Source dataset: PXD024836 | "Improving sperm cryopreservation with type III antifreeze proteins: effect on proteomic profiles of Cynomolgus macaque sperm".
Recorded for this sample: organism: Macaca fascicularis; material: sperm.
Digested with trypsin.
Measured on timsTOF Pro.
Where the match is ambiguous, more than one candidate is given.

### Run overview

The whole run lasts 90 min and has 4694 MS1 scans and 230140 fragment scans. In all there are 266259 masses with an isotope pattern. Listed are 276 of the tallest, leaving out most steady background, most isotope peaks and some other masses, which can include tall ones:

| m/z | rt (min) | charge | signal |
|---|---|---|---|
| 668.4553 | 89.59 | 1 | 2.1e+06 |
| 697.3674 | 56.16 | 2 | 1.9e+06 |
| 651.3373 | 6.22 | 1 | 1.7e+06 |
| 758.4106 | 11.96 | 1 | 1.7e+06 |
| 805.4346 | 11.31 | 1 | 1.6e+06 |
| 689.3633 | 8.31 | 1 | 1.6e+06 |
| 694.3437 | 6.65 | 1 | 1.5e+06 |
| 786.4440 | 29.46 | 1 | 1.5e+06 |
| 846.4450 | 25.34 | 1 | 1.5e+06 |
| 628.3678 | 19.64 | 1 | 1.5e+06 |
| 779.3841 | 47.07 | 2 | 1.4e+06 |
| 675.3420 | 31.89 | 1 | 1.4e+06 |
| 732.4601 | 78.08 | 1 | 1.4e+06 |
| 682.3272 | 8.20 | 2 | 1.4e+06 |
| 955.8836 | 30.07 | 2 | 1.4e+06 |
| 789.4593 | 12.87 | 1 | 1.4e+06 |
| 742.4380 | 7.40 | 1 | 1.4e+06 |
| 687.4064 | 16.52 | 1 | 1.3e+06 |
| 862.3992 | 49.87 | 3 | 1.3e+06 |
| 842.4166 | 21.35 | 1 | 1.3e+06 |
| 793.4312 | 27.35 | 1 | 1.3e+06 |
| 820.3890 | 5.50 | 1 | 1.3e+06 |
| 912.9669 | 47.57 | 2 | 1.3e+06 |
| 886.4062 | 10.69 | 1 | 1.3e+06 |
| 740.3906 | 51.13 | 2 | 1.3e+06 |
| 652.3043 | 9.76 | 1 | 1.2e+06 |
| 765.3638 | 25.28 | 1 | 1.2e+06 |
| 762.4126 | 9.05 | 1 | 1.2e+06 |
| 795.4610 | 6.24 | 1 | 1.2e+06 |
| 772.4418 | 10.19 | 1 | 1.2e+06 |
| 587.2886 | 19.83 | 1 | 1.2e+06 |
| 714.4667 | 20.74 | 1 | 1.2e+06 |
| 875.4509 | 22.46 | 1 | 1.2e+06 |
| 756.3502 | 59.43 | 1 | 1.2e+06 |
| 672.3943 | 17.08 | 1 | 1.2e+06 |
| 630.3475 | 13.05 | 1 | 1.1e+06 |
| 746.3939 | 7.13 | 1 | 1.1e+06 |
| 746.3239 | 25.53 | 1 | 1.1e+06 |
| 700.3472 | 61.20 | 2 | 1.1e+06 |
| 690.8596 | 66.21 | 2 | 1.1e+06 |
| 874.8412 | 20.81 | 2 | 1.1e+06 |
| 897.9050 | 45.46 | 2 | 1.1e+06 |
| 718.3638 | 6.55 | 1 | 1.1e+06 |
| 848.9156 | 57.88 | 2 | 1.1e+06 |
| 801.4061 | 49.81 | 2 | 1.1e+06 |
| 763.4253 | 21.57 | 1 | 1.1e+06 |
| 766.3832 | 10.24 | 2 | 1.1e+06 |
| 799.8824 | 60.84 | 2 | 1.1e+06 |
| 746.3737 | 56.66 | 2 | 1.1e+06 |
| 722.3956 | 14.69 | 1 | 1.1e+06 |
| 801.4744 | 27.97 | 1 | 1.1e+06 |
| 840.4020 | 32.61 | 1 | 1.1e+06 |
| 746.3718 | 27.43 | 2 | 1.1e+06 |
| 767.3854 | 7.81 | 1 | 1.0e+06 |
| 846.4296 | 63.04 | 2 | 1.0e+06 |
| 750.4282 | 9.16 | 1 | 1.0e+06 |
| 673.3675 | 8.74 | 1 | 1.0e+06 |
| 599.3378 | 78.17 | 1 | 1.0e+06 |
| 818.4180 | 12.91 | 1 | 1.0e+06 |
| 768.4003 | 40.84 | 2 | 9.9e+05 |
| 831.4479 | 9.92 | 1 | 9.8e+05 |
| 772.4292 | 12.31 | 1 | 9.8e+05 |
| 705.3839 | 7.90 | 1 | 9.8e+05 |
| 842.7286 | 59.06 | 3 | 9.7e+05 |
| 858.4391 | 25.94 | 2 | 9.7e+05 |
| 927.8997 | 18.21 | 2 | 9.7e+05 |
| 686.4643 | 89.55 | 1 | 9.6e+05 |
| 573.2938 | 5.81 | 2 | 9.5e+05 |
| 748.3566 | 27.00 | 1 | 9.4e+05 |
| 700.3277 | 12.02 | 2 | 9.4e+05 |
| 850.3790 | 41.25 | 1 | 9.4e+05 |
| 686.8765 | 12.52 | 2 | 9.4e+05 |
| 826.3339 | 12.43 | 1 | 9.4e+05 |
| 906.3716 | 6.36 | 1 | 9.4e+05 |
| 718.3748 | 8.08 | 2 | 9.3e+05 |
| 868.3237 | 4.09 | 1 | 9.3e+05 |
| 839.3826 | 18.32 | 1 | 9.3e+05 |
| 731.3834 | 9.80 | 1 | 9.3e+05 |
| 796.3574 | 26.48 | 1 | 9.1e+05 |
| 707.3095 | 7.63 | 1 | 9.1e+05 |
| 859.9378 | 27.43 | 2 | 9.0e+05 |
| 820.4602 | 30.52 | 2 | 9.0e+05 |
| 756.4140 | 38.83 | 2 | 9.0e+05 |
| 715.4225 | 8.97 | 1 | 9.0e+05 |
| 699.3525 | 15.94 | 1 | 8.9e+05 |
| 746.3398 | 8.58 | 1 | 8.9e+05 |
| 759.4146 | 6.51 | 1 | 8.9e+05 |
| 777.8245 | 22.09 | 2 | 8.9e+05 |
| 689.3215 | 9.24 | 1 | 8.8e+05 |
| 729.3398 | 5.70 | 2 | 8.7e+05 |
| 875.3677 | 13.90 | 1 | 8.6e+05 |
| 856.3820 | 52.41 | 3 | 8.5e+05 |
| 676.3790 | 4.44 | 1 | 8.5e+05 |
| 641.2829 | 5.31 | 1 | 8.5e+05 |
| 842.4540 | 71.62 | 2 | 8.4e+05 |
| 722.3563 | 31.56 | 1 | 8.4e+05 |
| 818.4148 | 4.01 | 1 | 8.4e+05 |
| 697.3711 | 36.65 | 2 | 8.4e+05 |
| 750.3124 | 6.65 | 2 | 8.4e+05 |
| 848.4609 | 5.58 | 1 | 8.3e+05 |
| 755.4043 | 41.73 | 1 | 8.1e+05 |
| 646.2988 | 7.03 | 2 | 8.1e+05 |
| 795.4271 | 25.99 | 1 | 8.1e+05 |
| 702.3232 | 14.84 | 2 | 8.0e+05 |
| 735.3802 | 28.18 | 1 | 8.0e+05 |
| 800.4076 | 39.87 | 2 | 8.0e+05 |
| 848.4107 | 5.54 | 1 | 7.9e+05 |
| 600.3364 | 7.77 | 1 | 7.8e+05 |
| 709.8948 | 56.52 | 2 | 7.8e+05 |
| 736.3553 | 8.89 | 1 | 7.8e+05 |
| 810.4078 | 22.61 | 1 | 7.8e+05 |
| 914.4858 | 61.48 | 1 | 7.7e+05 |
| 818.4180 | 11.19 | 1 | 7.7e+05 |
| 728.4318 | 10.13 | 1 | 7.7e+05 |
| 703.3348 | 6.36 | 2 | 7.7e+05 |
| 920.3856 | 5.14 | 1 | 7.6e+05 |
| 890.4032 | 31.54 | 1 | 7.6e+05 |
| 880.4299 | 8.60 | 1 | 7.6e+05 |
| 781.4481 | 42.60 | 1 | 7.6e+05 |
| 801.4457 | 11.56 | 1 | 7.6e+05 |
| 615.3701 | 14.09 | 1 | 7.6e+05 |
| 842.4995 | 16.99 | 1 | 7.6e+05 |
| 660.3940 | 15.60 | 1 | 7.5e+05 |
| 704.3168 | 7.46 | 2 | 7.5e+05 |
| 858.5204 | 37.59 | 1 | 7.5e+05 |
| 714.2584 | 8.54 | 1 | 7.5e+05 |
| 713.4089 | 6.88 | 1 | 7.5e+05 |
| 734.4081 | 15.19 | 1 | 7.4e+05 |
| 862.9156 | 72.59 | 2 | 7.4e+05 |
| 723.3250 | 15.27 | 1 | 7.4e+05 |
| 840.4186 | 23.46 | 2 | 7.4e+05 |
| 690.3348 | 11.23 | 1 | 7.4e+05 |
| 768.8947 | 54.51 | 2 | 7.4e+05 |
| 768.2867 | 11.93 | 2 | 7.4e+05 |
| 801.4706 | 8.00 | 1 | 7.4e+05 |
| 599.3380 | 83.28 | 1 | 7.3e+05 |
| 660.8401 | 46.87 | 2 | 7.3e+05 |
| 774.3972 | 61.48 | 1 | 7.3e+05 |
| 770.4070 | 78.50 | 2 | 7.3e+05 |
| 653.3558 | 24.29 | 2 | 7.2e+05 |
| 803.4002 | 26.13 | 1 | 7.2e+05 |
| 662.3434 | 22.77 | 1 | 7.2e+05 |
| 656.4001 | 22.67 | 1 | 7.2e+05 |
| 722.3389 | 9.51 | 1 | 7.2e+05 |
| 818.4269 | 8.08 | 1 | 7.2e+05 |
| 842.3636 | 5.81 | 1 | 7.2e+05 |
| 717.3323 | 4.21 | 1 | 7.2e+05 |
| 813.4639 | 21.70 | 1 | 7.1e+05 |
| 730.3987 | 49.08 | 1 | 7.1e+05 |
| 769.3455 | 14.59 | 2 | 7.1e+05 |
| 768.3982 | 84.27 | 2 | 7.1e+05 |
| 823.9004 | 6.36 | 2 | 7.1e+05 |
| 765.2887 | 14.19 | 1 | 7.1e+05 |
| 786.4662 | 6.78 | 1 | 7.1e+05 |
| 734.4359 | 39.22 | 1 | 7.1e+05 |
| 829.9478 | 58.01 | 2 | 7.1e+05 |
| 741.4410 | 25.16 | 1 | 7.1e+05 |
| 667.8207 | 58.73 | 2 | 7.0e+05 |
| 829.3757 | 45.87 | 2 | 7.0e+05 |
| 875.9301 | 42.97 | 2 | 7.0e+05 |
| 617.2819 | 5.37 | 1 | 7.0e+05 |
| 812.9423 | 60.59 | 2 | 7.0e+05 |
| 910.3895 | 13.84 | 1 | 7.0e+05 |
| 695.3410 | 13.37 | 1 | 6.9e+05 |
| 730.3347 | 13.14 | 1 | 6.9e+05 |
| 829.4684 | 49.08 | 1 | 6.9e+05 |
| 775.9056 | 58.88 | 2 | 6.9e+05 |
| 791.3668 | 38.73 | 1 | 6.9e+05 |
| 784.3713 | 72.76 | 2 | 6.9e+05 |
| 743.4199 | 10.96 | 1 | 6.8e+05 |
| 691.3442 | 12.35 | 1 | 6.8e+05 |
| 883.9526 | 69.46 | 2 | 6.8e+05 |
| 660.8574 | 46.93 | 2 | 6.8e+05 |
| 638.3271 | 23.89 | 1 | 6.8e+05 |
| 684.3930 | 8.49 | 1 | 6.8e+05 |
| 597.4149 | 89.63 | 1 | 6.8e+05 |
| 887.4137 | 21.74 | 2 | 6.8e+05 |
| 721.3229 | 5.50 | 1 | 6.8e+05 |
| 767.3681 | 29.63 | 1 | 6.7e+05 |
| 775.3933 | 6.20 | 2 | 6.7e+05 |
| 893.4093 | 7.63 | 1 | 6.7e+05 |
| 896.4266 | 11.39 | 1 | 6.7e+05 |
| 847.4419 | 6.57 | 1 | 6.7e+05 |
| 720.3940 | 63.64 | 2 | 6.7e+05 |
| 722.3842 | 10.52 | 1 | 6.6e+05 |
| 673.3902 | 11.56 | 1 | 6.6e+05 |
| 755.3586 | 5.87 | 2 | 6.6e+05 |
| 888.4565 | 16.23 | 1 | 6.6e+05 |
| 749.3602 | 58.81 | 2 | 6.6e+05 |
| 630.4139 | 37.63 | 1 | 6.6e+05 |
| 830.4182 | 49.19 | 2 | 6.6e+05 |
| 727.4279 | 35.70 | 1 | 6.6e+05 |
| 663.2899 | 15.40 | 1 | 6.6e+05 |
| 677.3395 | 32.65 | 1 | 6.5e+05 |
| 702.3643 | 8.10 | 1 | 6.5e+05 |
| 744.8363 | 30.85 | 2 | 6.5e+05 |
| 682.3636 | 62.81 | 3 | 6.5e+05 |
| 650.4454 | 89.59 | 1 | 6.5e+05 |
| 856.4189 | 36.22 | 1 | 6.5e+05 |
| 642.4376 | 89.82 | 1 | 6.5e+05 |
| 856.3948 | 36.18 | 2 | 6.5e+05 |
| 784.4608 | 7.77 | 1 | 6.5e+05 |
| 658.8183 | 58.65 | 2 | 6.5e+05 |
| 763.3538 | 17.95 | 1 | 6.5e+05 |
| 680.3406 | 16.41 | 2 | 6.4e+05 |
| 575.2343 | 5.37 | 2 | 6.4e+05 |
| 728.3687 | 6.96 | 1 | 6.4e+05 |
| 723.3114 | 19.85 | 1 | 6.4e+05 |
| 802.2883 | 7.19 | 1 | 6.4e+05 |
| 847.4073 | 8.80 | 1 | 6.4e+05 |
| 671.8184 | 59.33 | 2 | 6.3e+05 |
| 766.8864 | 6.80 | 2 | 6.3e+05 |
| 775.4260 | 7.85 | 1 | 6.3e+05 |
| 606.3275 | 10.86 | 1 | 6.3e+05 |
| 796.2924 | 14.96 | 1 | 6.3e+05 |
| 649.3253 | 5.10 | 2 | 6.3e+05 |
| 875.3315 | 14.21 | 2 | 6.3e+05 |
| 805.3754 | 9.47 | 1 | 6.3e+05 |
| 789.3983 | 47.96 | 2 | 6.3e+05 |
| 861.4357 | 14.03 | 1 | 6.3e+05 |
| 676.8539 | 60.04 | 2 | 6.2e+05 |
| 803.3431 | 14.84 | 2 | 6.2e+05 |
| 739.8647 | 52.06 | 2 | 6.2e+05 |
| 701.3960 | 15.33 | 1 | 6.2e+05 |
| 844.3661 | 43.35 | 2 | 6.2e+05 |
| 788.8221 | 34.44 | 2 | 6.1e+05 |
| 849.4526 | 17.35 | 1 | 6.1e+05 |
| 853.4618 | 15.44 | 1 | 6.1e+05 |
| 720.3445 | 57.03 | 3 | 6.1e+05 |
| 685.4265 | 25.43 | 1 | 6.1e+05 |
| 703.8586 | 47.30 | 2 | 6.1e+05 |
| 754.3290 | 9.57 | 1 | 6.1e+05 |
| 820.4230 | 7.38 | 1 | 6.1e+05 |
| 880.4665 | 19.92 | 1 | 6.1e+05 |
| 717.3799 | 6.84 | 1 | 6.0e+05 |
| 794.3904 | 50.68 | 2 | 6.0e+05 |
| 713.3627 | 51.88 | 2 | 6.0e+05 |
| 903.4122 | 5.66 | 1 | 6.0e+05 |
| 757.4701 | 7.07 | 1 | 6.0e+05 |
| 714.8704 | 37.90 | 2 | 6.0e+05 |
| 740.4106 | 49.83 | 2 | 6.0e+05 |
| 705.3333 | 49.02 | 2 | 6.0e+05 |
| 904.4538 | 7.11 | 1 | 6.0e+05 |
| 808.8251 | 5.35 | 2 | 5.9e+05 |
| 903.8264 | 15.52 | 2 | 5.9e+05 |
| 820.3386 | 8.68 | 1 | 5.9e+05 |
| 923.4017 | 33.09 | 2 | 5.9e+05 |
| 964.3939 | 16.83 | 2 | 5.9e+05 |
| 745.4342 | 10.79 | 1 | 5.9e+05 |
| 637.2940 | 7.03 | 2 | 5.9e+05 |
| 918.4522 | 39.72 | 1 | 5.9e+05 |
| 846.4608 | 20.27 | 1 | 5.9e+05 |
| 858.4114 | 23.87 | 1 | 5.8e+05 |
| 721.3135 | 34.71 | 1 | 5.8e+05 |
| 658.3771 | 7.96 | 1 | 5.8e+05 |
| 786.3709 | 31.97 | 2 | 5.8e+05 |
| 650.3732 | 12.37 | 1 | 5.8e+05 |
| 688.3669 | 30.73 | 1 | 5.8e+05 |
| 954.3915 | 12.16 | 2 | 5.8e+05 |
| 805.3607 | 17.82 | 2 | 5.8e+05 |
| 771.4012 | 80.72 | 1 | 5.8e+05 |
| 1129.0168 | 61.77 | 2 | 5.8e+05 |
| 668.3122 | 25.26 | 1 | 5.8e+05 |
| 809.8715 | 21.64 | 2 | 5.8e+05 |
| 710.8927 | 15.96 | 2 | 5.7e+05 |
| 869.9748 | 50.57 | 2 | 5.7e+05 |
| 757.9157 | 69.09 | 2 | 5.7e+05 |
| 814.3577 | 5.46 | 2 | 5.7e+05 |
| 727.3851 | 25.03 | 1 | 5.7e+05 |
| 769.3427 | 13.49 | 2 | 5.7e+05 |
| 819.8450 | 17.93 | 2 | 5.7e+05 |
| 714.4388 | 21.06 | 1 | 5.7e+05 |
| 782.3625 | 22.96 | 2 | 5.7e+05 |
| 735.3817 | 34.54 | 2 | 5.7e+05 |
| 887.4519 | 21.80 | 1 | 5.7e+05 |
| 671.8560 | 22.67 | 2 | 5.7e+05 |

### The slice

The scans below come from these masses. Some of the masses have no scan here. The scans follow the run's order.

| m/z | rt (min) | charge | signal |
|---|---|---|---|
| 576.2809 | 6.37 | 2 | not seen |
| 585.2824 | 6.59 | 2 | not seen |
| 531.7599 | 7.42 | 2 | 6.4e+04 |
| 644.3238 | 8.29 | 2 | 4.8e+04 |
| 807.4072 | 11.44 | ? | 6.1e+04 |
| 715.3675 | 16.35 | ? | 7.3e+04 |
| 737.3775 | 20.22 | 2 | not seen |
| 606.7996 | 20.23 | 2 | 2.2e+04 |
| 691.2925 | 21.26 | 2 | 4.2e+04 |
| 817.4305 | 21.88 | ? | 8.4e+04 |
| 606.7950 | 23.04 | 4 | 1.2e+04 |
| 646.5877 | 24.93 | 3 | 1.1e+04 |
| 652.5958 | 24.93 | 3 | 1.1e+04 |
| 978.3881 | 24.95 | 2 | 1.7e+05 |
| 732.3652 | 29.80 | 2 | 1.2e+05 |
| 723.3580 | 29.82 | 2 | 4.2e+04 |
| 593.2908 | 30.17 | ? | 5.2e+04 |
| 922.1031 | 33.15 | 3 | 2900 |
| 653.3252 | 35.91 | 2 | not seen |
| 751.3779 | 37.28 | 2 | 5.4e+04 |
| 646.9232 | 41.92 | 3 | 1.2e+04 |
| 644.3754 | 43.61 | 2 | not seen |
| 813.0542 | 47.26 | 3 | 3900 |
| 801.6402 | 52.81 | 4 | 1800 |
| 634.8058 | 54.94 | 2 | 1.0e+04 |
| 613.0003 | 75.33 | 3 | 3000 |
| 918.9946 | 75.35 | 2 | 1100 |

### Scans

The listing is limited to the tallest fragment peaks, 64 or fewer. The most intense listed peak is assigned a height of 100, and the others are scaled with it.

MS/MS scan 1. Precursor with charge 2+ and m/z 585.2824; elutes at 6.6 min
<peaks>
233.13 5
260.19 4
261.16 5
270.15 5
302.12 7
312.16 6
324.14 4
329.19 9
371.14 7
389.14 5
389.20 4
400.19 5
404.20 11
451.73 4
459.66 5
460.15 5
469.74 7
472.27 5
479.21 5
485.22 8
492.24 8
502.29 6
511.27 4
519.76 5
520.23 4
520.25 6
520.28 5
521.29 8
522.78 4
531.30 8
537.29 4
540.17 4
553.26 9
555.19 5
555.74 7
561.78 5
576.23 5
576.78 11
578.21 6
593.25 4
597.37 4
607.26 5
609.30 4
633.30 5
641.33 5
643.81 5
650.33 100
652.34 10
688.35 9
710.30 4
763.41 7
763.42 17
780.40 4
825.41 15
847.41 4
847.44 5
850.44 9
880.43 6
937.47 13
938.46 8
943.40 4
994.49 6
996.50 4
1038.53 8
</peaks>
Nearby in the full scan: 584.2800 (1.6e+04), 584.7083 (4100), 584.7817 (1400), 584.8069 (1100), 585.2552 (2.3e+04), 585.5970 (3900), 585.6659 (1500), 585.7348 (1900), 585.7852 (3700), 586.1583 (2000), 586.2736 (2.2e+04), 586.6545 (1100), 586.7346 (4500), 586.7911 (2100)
Peak identities: b3-18 at 302.12; y3-17 at 312.16; y3 at 329.19; b4-18 at 389.14; internal TSSL at 389.20; a5 at 492.24; y10(2+) at 519.76; b5 at 520.23; prec-17(2+) at 576.78; y6-17 at 633.30; y6 at 650.33; y7 at 763.42; y8 at 850.44; y9 at 937.47; b9 at 938.46; y10 at 1038.53
Best match: MTSSLPHSPGR
Match probability: 0.99

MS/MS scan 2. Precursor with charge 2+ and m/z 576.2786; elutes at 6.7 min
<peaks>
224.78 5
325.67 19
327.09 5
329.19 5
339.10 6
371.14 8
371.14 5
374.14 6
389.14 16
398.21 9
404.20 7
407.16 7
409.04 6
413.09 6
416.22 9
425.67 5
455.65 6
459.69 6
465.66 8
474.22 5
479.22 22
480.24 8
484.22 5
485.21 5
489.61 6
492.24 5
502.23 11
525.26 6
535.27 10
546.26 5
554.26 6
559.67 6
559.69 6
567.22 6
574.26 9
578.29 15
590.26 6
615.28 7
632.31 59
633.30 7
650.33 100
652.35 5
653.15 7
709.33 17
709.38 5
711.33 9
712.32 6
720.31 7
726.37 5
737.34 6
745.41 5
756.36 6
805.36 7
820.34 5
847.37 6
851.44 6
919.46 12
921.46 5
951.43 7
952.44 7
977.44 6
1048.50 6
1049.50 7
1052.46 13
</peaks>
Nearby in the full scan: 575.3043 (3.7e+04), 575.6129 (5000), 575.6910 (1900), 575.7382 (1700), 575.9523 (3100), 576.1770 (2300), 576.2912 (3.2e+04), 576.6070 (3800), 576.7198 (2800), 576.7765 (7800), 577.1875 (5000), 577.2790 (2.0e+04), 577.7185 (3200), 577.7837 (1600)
Peak identities: no assignments
Best match: no confident match

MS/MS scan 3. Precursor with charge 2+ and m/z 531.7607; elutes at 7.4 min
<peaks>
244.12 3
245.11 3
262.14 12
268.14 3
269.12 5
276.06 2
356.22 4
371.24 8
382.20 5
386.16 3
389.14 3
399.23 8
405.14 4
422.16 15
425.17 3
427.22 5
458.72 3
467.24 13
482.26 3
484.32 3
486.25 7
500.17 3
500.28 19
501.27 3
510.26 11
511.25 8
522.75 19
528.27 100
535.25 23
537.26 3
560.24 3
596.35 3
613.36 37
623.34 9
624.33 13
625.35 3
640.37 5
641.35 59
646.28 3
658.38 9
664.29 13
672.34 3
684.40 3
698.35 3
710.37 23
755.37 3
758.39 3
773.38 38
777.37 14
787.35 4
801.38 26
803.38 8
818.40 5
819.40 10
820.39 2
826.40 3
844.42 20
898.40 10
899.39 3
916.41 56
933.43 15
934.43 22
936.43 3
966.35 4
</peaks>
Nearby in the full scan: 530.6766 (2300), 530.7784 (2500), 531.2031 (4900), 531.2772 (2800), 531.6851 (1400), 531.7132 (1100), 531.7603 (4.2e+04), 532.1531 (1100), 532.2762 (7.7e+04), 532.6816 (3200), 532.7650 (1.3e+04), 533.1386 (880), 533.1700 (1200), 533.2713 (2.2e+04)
Peak identities: y2-18 at 244.12; y2-17 at 245.11; y2 at 262.14; b2-18 at 268.14; b2-17 at 269.12; internal LEL at 356.22; a3 at 371.24; b3-17 at 382.20; internal LC[Carbamidomethyl]D at 389.14; b3 at 399.23; y3-17 at 405.14; y3 at 422.16; y7-17(2+) at 458.72; y7(2+) at 467.24; a4 at 500.28; b4-18 at 510.26; b4-17 at 511.25; prec-18(2+) at 522.75; b4 at 528.27; y4 at 535.25; a5 at 613.36; b5-18 at 623.34; b5-17 at 624.33; b5 at 641.35; y5-18 at 646.28; y5 at 664.29; a6 at 773.38; y6 at 777.37; b6 at 801.38; b7-18 at 898.40; b7-17 at 899.39; b7 at 916.41
Best match: ERLELC[Carbamidomethyl]DK
Match probability: 0.99

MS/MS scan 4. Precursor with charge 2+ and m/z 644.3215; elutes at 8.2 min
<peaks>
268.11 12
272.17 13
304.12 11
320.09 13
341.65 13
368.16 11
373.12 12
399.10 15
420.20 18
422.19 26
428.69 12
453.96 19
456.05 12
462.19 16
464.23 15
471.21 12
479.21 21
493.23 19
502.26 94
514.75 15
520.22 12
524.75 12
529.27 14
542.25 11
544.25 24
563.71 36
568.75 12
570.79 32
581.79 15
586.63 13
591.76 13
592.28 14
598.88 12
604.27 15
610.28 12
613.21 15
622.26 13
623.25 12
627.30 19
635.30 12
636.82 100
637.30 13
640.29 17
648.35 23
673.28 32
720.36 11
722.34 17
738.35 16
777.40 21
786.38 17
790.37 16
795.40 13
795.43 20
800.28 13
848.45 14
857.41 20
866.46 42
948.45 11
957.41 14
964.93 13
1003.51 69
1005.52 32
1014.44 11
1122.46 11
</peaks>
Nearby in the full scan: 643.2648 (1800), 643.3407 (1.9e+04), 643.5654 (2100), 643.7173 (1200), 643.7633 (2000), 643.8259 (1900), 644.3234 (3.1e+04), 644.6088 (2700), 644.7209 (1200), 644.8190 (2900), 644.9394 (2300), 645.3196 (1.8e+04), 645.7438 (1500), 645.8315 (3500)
Peak identities: b3 at 422.19; b8(2+) at 479.21; b4 at 493.23; y9(2+) at 502.26; y10(2+) at 570.79; b5 at 640.29; y6 at 648.35; y7-18 at 777.40; y7 at 795.43; y8-18 at 848.45; y8 at 866.46; b8 at 957.41; y9 at 1003.51
Best match: FHHAFSTEIAK
Match probability: 0.99

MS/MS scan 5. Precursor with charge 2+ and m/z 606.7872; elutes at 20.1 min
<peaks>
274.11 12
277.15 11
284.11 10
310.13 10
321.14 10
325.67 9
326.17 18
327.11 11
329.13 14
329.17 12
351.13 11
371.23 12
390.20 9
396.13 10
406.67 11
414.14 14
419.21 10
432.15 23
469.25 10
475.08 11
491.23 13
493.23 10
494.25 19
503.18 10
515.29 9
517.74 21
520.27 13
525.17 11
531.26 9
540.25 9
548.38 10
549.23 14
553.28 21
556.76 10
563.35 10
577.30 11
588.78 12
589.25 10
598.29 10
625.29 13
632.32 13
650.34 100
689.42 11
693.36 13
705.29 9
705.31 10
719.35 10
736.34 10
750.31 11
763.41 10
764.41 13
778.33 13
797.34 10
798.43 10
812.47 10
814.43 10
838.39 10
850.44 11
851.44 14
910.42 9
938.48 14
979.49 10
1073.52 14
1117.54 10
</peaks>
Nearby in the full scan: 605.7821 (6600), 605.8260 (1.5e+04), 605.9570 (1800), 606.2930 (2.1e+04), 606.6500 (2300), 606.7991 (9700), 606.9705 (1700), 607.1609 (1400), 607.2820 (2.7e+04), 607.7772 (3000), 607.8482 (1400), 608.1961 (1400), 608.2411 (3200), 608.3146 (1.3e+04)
Compared with scan 1, the neutral mass is about 43.01 Da heavier. The peaks in common include scan 1's y6, y7 and y8.
Peak identities: y5(2+) at 277.15; y6(2+) at 325.67; b4-18 at 432.15; y9(2+) at 469.25; b9(2+) at 491.23; y5 at 553.28; prec-17(2+) at 598.29; y6-18 at 632.32; y6 at 650.34; y7 at 763.41; y8 at 850.44
Best match: [Carbamyl]-MTSSLPHSPGR
Match probability: 0.85
Competing matches: something else [0.15]

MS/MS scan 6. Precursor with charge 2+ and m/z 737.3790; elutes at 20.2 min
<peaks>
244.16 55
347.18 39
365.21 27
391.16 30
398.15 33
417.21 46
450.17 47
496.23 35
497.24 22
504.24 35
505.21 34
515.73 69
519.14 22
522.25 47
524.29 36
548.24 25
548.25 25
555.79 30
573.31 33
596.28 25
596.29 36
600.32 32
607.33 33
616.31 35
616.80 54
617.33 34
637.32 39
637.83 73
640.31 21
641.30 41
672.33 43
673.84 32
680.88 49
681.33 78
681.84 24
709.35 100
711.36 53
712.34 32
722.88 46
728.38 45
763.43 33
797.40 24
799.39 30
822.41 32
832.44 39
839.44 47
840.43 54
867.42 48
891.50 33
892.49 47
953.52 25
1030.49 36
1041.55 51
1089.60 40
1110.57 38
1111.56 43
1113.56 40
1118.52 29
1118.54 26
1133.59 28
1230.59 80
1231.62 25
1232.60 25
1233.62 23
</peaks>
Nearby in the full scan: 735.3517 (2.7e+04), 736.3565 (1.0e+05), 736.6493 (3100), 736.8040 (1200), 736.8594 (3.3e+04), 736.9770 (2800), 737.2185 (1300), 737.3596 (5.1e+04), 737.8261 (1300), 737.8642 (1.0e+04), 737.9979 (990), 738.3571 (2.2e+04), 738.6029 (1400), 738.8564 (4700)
Peak identities: y2 at 244.16; b4-18 at 417.21; b5-18 at 504.24; b5 at 522.25; y11(2+) at 555.79; b6-18 at 617.33; y12(2+) at 637.32; y6 at 640.31; y13-17(2+) at 672.33; prec-18(2+) at 728.38; b7 at 763.43; y8-17 at 822.41; y8 at 839.44; b9 at 891.50; y11 at 1110.57; y11 isotope at 1111.56; b12 at 1230.59
Best match: LSYASLKAGSHDPK
Match probability: 0.99

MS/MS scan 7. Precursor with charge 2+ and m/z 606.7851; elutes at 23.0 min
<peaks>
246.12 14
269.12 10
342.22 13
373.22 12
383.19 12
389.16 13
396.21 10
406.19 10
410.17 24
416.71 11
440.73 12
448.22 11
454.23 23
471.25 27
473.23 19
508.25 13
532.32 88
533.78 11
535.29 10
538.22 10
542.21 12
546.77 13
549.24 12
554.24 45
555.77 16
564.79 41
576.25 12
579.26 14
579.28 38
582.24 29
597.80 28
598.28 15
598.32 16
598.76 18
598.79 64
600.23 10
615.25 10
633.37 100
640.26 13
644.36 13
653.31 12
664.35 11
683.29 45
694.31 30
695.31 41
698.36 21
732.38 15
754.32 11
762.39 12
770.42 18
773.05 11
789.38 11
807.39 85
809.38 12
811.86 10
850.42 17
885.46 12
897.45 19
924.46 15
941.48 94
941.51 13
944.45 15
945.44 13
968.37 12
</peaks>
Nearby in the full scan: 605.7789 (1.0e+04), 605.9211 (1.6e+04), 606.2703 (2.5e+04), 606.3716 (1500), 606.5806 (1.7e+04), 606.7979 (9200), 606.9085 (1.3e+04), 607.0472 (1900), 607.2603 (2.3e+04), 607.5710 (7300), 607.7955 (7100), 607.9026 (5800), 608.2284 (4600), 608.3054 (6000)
Peak identities: b3 at 269.12; b4-17 at 389.16; b4 at 406.19; y8(2+) at 508.25; y4 at 579.28; prec-17(2+) at 598.28; y5 at 694.31; y6-18 at 789.38; y6 at 807.39; y7 at 944.45
Best match: NT[Dehydrated]AHLDQFER
Match probability: 0.90

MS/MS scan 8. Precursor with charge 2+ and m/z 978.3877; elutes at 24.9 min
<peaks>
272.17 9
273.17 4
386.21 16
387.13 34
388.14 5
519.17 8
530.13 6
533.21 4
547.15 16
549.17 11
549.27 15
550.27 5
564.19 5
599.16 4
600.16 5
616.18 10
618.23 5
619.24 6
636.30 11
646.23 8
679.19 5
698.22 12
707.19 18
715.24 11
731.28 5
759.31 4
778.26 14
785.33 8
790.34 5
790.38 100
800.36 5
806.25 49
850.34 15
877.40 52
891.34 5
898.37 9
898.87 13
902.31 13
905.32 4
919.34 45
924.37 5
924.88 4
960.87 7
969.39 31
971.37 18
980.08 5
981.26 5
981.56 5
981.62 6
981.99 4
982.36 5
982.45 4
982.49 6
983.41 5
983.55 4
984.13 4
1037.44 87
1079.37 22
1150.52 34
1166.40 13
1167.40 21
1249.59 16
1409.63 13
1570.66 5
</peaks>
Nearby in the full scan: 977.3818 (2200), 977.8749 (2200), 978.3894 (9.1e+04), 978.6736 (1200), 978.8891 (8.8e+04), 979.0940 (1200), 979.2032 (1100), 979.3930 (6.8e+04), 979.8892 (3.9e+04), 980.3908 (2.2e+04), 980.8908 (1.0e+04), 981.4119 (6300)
Peak identities: y2 at 272.17; y3 at 386.21; b3 at 387.13; a4 at 519.17; b4 at 547.15; y4 at 549.27; y5 at 636.30; internal PEC[Carbamidomethyl]C[Carbamidomethyl]V at 646.23; a5 at 679.19; b5 at 707.19; internal PEC[Carbamidomethyl]C[Carbamidomethyl]VI at 759.31; a6 at 778.26; y13(2+) at 785.33; y7 at 790.38; b6 at 806.25; y8 at 877.40; a7 at 891.34; y15(2+) at 898.37; y15(2+) isotope at 898.87; b7 at 919.34; prec-18(2+) at 969.39; y9 at 1037.44; b8 at 1079.37; y10 at 1150.52; b9 at 1166.40; y11 at 1249.59; y12 at 1409.63
Best match: C[Carbamidomethyl]PEC[Carbamidomethyl]C[Carbamidomethyl]VIC[Carbamidomethyl]SPGSYNPR
Match probability: 0.99

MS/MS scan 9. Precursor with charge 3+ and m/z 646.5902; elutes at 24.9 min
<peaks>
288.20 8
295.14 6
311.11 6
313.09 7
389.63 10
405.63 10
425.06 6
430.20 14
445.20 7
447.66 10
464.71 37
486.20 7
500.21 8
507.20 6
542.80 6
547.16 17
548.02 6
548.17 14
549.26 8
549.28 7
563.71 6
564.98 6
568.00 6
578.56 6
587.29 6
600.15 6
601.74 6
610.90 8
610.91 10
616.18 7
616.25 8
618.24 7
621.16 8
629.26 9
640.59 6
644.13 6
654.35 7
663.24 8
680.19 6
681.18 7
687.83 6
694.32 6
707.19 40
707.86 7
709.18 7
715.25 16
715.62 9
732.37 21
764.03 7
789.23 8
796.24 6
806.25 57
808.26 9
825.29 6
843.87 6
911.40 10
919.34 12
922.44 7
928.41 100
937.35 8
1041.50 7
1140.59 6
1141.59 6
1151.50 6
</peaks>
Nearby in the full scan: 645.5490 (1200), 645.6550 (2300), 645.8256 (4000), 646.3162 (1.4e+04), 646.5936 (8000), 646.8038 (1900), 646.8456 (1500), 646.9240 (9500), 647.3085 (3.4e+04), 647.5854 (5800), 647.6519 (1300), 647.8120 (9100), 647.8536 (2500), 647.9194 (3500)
Peak identities: y8(2+) at 430.20; b4 at 547.16; y4 at 549.28; prec-18(3+) at 640.59; b5 at 707.19; b6 at 806.25; b7 at 919.34
Best match: C[Carbamidomethyl]PEC[Carbamidomethyl]C[Carbamidomethyl]VIC[Carbamidomethyl]SPGS[Dehydrated]YNPR
Match probability: 0.20
Competing matches: C[Carbamidomethyl]PEC[Carbamidomethyl]C[Carbamidomethyl]VIC[Carbamidomethyl]S[Dehydrated]PGSYNPR [0.20]; something else [0.60]

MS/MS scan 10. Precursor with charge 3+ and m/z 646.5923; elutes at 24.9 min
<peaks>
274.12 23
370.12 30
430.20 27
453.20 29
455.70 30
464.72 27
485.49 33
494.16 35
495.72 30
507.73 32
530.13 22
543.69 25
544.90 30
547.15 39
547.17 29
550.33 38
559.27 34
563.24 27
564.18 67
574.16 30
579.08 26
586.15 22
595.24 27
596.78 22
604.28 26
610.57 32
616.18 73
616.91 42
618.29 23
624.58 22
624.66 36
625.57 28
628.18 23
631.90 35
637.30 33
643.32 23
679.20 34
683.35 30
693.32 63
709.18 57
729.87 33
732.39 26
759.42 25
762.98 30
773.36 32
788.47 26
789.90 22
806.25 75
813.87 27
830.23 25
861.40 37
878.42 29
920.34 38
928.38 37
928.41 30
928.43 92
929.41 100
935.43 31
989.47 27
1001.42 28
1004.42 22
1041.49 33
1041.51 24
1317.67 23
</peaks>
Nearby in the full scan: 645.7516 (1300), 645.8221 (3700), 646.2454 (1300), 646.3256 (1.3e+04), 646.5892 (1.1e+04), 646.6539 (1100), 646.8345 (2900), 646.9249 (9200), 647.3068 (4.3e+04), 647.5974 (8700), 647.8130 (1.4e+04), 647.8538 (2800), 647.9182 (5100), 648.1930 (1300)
Peak identities: y8(2+) at 430.20; b4 at 547.17; y5 at 618.29; b6 at 806.25; y9-18 at 1001.42
Best match: C[Carbamidomethyl]PEC[Carbamidomethyl]C[Carbamidomethyl]VIC[Carbamidomethyl]SPGS[Dehydrated]YNPR
Match probability: 0.15
Competing matches: C[Carbamidomethyl]PEC[Carbamidomethyl]C[Carbamidomethyl]VIC[Carbamidomethyl]S[Dehydrated]PGSYNPR [0.10]; something else [0.75]

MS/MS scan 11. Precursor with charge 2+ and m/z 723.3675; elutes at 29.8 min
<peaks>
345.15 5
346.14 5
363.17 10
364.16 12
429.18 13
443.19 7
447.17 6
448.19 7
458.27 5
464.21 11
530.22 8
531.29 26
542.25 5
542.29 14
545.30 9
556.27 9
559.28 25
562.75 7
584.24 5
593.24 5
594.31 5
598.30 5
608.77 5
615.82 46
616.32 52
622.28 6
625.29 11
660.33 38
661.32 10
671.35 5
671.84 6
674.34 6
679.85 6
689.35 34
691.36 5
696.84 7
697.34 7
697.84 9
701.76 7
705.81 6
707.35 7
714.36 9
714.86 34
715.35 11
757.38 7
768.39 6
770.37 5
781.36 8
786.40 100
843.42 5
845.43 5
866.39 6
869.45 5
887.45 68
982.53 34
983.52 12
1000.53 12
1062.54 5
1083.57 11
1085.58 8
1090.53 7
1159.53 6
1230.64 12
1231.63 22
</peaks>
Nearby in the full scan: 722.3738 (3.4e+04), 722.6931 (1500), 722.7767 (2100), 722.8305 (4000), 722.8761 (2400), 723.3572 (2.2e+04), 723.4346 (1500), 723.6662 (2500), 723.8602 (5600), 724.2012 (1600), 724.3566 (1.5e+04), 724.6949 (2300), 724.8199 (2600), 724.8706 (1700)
Peak identities: b3-18 at 345.15; b3-17 at 346.14; b3 at 363.17; b4-17 at 429.18; a5 at 531.29; b5-17 at 542.25; y10(2+) at 542.29; y4 at 545.30; b5 at 559.28; y11(2+) at 615.82; y11(2+) isotope at 616.32; b6 at 660.33; y6-18 at 671.35; y12(2+) at 679.85; y6 at 689.35; prec-18(2+) at 714.36; prec-17(2+) at 714.86; b7 at 757.38; y7-18 at 768.39; y7 at 786.40; y8-18 at 869.45; y8 at 887.45; y9-18 at 982.53; y9-17 at 983.52; y9 at 1000.53; y10 at 1083.57; y11 at 1230.64
Best match: SQFT[Dehydrated]ITPGSEQIR
Match probability: 0.65
Competing matches: something else [0.35]

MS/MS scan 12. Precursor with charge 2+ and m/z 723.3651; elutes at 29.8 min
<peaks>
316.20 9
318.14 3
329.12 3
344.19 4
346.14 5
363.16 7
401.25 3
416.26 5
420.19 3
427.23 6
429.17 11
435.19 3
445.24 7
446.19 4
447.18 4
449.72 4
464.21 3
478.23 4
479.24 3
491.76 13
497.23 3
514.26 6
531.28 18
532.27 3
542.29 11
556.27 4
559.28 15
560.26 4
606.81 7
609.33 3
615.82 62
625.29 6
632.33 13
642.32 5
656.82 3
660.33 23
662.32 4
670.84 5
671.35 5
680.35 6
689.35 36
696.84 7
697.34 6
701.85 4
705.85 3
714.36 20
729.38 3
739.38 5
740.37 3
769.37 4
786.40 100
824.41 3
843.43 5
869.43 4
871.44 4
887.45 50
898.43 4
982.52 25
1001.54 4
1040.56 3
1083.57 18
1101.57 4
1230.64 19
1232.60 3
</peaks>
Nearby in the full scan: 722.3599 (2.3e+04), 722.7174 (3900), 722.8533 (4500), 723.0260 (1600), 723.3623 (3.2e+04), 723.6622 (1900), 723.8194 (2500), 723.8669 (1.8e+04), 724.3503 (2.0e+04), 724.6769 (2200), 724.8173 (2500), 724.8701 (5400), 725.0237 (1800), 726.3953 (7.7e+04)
Peak identities: no assignments
Best match: no confident match

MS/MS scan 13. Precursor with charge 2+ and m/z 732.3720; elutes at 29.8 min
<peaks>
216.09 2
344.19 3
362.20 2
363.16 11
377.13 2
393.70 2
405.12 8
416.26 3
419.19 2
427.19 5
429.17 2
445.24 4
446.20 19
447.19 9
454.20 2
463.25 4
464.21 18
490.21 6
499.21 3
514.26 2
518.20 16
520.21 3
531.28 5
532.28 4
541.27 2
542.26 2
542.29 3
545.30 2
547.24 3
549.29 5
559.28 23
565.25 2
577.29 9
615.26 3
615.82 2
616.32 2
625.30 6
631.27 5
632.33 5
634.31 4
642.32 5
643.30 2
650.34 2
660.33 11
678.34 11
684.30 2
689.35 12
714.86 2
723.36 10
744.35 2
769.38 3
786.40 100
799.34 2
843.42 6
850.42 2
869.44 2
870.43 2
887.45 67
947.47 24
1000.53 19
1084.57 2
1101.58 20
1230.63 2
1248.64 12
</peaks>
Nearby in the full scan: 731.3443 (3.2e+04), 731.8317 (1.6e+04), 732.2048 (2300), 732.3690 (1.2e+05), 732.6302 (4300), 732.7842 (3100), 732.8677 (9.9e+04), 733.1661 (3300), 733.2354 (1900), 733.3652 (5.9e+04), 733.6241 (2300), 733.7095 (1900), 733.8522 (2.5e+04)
Peak identities: b2 at 216.09; internal FTI-18 at 344.19; internal FTI at 362.20; b3 at 363.16; y7(2+) at 393.70; y3 at 416.26; b4-18 at 446.20; internal FTIT at 463.25; b4 at 464.21; internal PGSEQ at 499.21; y10-18(2+) at 542.29; y4 at 545.30; a5 at 549.29; b5-18 at 559.28; b5 at 577.29; y11-18(2+) at 615.82; y11-18(2+) isotope at 616.32; y5 at 632.33; a6 at 650.34; b6-18 at 660.33; b6 at 678.34; y6 at 689.35; prec-18(2+) at 723.36; y7-17 at 769.38; y7 at 786.40; y8-18 at 869.44; y8-17 at 870.43; y8 at 887.45; y9 at 1000.53; y10 at 1101.58; y11-18 at 1230.63; y11 at 1248.64
Best match: SQFTITPGSEQIR
Match probability: 0.99

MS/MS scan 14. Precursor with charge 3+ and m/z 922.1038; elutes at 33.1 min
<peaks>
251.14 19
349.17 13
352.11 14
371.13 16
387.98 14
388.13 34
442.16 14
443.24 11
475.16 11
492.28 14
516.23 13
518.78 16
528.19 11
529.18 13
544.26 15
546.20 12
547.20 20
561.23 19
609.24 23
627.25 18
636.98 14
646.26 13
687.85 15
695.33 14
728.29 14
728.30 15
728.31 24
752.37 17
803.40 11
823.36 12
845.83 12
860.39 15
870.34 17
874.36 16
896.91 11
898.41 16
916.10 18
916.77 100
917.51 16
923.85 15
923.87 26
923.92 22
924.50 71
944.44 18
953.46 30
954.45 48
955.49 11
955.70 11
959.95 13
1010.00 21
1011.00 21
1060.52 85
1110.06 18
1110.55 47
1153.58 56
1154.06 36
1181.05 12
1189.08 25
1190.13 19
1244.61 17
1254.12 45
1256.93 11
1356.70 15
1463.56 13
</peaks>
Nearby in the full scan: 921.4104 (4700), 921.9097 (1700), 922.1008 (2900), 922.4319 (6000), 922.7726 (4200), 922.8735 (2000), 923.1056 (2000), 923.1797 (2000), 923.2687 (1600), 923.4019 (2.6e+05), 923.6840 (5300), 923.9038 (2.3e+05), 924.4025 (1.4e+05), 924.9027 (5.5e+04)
Peak identities: b3 at 388.13; internal TILD at 443.24; internal EKEE at 516.23; b5-18 at 528.19; b5 at 546.20; b6-18 at 627.25; y12(2+) at 687.85; b7-18 at 728.30; y13(2+) at 752.37; y16(2+) at 896.91; prec-18(3+) at 916.10; y17-18(2+) at 944.44; y17(2+) at 953.46; y18(2+) at 1010.00; y19(2+) at 1060.52; y20(2+) at 1110.06; y20(2+) isotope at 1110.55; y21(2+) at 1153.58; y22(2+) at 1189.08; y23-18(2+) at 1244.61; y12-18 at 1356.70
Best match: EEEASVTILDSSEEDKEKEEVAAVK
Match probability: 0.90

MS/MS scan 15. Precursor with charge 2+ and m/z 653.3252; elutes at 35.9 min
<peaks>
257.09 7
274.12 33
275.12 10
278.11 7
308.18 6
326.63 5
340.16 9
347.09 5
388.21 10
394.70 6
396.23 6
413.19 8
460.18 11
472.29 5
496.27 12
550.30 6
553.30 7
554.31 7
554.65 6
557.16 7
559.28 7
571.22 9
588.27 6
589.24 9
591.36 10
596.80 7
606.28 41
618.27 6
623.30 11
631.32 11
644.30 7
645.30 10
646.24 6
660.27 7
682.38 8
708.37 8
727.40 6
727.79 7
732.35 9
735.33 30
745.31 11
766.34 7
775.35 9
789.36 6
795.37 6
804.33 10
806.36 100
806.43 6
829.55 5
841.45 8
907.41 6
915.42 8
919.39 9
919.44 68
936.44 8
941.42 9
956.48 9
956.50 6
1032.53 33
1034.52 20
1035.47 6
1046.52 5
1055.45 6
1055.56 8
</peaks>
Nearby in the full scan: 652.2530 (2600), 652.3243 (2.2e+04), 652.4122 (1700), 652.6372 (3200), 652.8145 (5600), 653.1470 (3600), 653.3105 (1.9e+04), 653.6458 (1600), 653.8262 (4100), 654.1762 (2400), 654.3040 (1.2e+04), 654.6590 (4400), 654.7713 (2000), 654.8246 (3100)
Peak identities: b2 at 274.12; internal C[Carbamidomethyl]GEL at 460.18; y5-18 at 588.27; y5 at 606.28; y6 at 735.33; y7 at 806.36; y8 at 919.44; y9 at 1032.53
Best match: LC[Carbamidomethyl]IIAEC[Carbamidomethyl]GELK
Match probability: 0.99

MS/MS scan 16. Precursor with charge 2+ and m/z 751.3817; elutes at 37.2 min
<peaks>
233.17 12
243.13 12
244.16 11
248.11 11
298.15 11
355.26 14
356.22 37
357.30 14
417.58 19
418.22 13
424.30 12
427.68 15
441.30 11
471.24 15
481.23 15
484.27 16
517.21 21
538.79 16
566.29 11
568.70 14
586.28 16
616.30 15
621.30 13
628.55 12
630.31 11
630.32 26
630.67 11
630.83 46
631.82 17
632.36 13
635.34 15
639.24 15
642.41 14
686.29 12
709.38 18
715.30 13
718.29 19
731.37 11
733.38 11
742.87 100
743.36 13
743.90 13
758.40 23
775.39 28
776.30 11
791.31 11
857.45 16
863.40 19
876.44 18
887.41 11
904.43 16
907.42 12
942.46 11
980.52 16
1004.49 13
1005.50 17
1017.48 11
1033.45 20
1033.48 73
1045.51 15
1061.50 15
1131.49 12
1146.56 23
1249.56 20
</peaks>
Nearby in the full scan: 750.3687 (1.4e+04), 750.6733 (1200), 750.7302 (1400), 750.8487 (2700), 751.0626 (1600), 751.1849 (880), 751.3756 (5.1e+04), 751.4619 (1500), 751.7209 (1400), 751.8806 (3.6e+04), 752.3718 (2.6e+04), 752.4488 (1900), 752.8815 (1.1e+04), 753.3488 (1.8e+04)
Peak identities: b2 at 243.13; y2 at 244.16; b3 at 356.22; b10-17(2+) at 621.30; y10(2+) at 630.32; b6-18 at 709.38; prec-17(2+) at 742.87; y6 at 775.39; b7 at 887.41; y7 at 904.43; y8 at 1033.48; y9 at 1146.56
Best match: ELLLEEC[Carbamidomethyl]WGKPK
Match probability: 0.99

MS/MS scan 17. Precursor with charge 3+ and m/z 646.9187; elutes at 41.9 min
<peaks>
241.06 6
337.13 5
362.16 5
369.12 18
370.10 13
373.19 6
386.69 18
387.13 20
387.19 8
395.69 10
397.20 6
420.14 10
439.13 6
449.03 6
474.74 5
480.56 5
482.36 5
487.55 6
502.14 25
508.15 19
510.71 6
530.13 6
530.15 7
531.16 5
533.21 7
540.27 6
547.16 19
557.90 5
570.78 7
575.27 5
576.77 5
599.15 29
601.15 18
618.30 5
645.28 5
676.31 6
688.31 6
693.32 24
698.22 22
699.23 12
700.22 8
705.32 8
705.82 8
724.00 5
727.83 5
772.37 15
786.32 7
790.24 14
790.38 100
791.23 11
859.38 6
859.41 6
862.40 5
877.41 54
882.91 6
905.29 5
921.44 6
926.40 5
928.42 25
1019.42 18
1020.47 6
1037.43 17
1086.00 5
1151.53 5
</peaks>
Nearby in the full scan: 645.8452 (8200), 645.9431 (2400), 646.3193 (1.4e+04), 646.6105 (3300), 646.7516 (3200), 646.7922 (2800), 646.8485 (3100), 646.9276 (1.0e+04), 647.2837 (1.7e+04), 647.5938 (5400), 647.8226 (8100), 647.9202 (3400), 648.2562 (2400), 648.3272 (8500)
Peak identities: b2 at 241.06; internal PEC[Carbamidomethyl]-18 at 369.12; b3 at 370.10; internal C[Carbamidomethyl]VI at 373.19; y7-18(2+) at 386.69; internal PEC[Carbamidomethyl] at 387.13; y7(2+) at 395.69; a4 at 502.14; y9-17(2+) at 510.71; b4 at 530.13; internal C[Carbamidomethyl]C[Carbamidomethyl]VI at 533.21; internal PEC[Carbamidomethyl]C[Carbamidomethyl] at 547.16; y6 at 693.32; y12(2+) at 705.32; y12(2+) isotope at 705.82; y7-18 at 772.37; y7 at 790.38; y8 at 877.41; y9-18 at 1019.42; y9 at 1037.43
Best match: C[Pyro-carbamidomethyl]PEC[Carbamidomethyl]C[Carbamidomethyl]VIC[Carbamidomethyl]SPGSYNPR
Match probability: 0.40
Competing matches: something else [0.60]

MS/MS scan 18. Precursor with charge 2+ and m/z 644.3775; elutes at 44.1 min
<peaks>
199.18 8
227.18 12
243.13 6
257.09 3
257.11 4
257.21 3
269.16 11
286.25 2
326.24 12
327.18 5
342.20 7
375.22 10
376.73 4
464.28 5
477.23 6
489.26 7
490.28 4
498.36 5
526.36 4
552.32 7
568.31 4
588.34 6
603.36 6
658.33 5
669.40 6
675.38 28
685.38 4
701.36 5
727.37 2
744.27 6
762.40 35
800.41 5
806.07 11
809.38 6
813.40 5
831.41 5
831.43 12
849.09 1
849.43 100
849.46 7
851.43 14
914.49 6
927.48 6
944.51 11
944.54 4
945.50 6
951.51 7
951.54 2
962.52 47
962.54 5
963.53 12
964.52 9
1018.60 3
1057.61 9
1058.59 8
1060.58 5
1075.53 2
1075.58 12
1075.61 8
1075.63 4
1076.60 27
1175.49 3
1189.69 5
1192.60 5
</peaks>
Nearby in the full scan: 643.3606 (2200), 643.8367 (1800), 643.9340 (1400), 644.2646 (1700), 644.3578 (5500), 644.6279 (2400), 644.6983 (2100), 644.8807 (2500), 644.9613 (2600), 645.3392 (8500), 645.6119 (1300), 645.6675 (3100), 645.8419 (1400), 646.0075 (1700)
Peak identities: b3 at 326.24; a5 at 498.36; b5 at 526.36; y5 at 588.34; y6 at 675.38; y7 at 762.40; y8-18 at 831.43; y8 at 849.43; y9-18 at 944.51; y9-17 at 945.50; y9 at 962.52; y10-18 at 1057.61; y10-17 at 1058.59; y10 at 1075.61
Best match: VLLLSSSVNSLR
Match probability: 0.99

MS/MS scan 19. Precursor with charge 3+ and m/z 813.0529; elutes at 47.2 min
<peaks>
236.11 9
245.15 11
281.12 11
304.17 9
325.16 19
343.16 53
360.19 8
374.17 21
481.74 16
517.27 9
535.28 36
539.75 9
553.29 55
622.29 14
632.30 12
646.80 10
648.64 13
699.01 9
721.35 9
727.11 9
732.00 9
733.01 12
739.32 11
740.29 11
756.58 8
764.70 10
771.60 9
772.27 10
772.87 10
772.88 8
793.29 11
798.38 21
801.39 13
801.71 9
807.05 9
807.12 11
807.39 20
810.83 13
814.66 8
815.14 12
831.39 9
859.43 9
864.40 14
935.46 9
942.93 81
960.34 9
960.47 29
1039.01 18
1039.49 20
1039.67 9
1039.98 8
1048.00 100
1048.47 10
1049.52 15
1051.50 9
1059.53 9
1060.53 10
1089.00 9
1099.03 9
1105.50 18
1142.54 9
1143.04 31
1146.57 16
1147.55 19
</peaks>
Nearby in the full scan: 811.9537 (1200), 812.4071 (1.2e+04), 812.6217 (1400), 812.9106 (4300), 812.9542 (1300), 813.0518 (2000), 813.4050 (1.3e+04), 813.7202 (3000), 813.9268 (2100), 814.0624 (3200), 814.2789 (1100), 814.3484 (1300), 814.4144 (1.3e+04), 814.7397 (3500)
Peak identities: b4 at 343.16; b6-18 at 535.28; b6 at 553.29; prec-18(3+) at 807.05; prec-18(3+) isotope at 807.39; y7 at 859.43; y16(2+) at 942.93; y8 at 960.47; y18-17(2+) at 1039.49; y18(2+) at 1048.00; y9 at 1059.53; y9 isotope at 1060.53; b11 at 1105.50; y10 at 1146.57
Best match: GPSTPLPEDPNWSVTEFHTTPK
Match probability: 0.90

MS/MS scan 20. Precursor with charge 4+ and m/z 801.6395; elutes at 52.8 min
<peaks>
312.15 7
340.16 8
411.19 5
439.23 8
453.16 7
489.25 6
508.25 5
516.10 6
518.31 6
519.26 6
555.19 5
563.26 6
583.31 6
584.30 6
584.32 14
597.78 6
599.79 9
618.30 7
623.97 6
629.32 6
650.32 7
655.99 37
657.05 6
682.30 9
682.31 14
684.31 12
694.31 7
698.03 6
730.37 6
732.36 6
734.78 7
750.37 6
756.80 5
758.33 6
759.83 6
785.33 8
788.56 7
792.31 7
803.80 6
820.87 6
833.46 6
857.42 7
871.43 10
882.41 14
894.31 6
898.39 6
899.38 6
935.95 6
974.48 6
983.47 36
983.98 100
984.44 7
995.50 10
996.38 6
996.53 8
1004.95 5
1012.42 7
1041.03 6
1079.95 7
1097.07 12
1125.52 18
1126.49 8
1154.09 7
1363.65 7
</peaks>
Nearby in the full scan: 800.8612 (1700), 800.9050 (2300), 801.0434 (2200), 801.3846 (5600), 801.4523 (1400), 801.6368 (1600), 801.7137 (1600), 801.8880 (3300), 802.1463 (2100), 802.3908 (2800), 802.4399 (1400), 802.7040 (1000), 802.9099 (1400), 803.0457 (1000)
Peak identities: y12(3+) at 519.26; y16(3+) at 655.99; b6 at 682.31; y16(2+) at 983.47; b9 at 1012.42; b10 at 1125.52
Best match: DQPQNVSENLLPQNAPNYWYHQGLIHK
Match probability: 0.60
Competing matches: something else [0.40]

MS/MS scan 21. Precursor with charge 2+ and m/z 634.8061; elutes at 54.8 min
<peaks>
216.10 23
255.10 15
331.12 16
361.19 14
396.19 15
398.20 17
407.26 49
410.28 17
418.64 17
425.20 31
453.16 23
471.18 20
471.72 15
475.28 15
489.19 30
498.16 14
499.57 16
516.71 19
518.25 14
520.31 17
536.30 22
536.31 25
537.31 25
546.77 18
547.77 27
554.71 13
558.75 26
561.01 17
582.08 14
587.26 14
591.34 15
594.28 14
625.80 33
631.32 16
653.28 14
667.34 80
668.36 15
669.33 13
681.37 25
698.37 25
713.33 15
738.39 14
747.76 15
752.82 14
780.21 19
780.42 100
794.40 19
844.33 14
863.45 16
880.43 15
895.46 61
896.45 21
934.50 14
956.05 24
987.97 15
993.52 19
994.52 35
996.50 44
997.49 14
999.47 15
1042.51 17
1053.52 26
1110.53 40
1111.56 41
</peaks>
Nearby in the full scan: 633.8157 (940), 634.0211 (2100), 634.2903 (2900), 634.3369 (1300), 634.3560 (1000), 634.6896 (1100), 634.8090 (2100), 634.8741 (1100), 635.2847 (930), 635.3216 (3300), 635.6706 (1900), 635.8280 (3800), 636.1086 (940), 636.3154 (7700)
Peak identities: b3 at 216.10; b4-18 at 255.10; y3 at 407.26; b6-18 at 471.18; b6 at 489.19; y4 at 536.30; y10-18(2+) at 546.77; prec-18(2+) at 625.80; y5 at 667.34; y6 at 780.42; b9-18 at 844.33; y7 at 895.46; y8 at 996.50; y9 at 1053.52; y10 at 1110.53
Best match: GTGGTDLMEFLK
Match probability: 0.99

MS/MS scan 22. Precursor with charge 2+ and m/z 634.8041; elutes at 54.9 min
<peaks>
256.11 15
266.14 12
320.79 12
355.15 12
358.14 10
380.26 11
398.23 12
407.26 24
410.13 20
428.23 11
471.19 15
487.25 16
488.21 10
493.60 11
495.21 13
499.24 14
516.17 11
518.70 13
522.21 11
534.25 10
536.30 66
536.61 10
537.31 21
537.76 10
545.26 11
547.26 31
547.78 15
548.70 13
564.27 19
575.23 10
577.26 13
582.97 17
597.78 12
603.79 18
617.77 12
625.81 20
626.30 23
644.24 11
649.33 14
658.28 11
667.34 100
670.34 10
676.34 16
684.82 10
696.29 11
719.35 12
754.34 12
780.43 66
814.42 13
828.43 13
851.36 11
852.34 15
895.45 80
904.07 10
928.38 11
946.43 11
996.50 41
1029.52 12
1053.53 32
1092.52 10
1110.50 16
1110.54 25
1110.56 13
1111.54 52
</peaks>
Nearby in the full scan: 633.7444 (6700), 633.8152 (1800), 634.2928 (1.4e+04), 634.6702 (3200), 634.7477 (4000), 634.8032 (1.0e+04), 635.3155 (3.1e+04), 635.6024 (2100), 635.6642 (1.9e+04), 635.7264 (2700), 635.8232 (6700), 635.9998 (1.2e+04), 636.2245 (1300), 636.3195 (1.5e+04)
Same precursor as scan 21 and at about the same time. Shared peaks include that scan's y3, y4, y5, y6, y7, y8, y9 and y10.
Peak identities: y3 at 407.26; b6-18 at 471.19; y4 at 536.30; y10-17(2+) at 547.26; y11-17(2+) at 597.78; prec-18(2+) at 625.81; prec-17(2+) at 626.30; y5-18 at 649.33; y5 at 667.34; y6 at 780.43; y7 at 895.45; y8 at 996.50; y9 at 1053.53; y10-18 at 1092.52; y10 at 1110.56
Best match: GTGGTDLMEFLK
Match probability: 0.99

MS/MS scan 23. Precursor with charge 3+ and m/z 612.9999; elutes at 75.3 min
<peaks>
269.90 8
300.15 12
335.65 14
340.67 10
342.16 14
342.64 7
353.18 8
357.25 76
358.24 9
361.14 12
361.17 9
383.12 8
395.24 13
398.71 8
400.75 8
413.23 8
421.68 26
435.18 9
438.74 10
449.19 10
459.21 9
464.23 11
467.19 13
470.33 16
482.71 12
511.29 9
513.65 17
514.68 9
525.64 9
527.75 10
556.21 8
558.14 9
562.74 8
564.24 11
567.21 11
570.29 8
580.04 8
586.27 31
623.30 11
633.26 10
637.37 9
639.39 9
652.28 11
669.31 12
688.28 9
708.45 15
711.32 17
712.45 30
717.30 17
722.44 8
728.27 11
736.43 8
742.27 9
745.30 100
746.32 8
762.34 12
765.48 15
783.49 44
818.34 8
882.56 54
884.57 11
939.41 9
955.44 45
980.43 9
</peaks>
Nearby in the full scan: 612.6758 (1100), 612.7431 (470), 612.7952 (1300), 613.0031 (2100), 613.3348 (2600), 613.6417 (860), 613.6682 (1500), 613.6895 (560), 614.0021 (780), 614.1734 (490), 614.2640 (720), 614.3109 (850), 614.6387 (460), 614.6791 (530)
Peak identities: internal VAE at 300.15; y3 at 357.25; internal IVAE at 413.23; b8(2+) at 421.68; b5-18 at 449.19; b5 at 467.19; y4 at 470.33; b10(2+) at 527.75; y6 at 712.45; a7 at 717.30; b7-17 at 728.27; b7 at 745.30; y7-18 at 765.48; y7 at 783.49; y8 at 882.56; b9 at 955.44
Best match: GANHSFMPIVAELIPLK
Match probability: 0.99

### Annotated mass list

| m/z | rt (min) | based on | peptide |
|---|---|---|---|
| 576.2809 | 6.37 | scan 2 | unknown |
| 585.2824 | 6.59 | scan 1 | MTSSLPHSPGR |
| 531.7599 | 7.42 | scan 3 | ERLELC[Carbamidomethyl]DK |
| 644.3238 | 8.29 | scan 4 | FHHAFSTEIAK |
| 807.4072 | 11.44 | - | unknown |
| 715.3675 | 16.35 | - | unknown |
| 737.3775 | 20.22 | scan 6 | LSYASLKAGSHDPK |
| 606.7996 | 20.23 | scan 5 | [Carbamyl]-MTSSLPHSPGR |
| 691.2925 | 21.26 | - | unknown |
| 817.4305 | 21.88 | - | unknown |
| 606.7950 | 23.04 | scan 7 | NT[Dehydrated]AHLDQFER |
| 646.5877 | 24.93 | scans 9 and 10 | C[Carbamidomethyl]PEC[Carbamidomethyl]C[Carbamidomethyl]VIC[Carbamidomethyl]SPGS[Dehydrated]YNPR (only a guess) |
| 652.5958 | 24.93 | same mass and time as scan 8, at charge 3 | C[Carbamidomethyl]PEC[Carbamidomethyl]C[Carbamidomethyl]VIC[Carbamidomethyl]SPGSYNPR |
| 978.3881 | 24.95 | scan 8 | C[Carbamidomethyl]PEC[Carbamidomethyl]C[Carbamidomethyl]VIC[Carbamidomethyl]SPGSYNPR |
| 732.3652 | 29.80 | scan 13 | SQFTITPGSEQIR |
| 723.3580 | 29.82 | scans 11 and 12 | SQFT[Dehydrated]ITPGSEQIR (uncertain) |
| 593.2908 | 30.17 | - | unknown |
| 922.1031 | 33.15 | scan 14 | EEEASVTILDSSEEDKEKEEVAAVK |
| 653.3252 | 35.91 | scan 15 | LC[Carbamidomethyl]IIAEC[Carbamidomethyl]GELK |
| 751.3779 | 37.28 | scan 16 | ELLLEEC[Carbamidomethyl]WGKPK |
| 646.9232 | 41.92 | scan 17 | C[Pyro-carbamidomethyl]PEC[Carbamidomethyl]C[Carbamidomethyl]VIC[Carbamidomethyl]SPGSYNPR (only a guess) |
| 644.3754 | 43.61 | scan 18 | VLLLSSSVNSLR |
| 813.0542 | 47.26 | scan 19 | GPSTPLPEDPNWSVTEFHTTPK |
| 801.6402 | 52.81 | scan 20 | DQPQNVSENLLPQNAPNYWYHQGLIHK (uncertain) |
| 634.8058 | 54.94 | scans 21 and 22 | GTGGTDLMEFLK |
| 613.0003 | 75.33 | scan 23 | GANHSFMPIVAELIPLK |
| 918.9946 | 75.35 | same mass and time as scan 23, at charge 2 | GANHSFMPIVAELIPLK |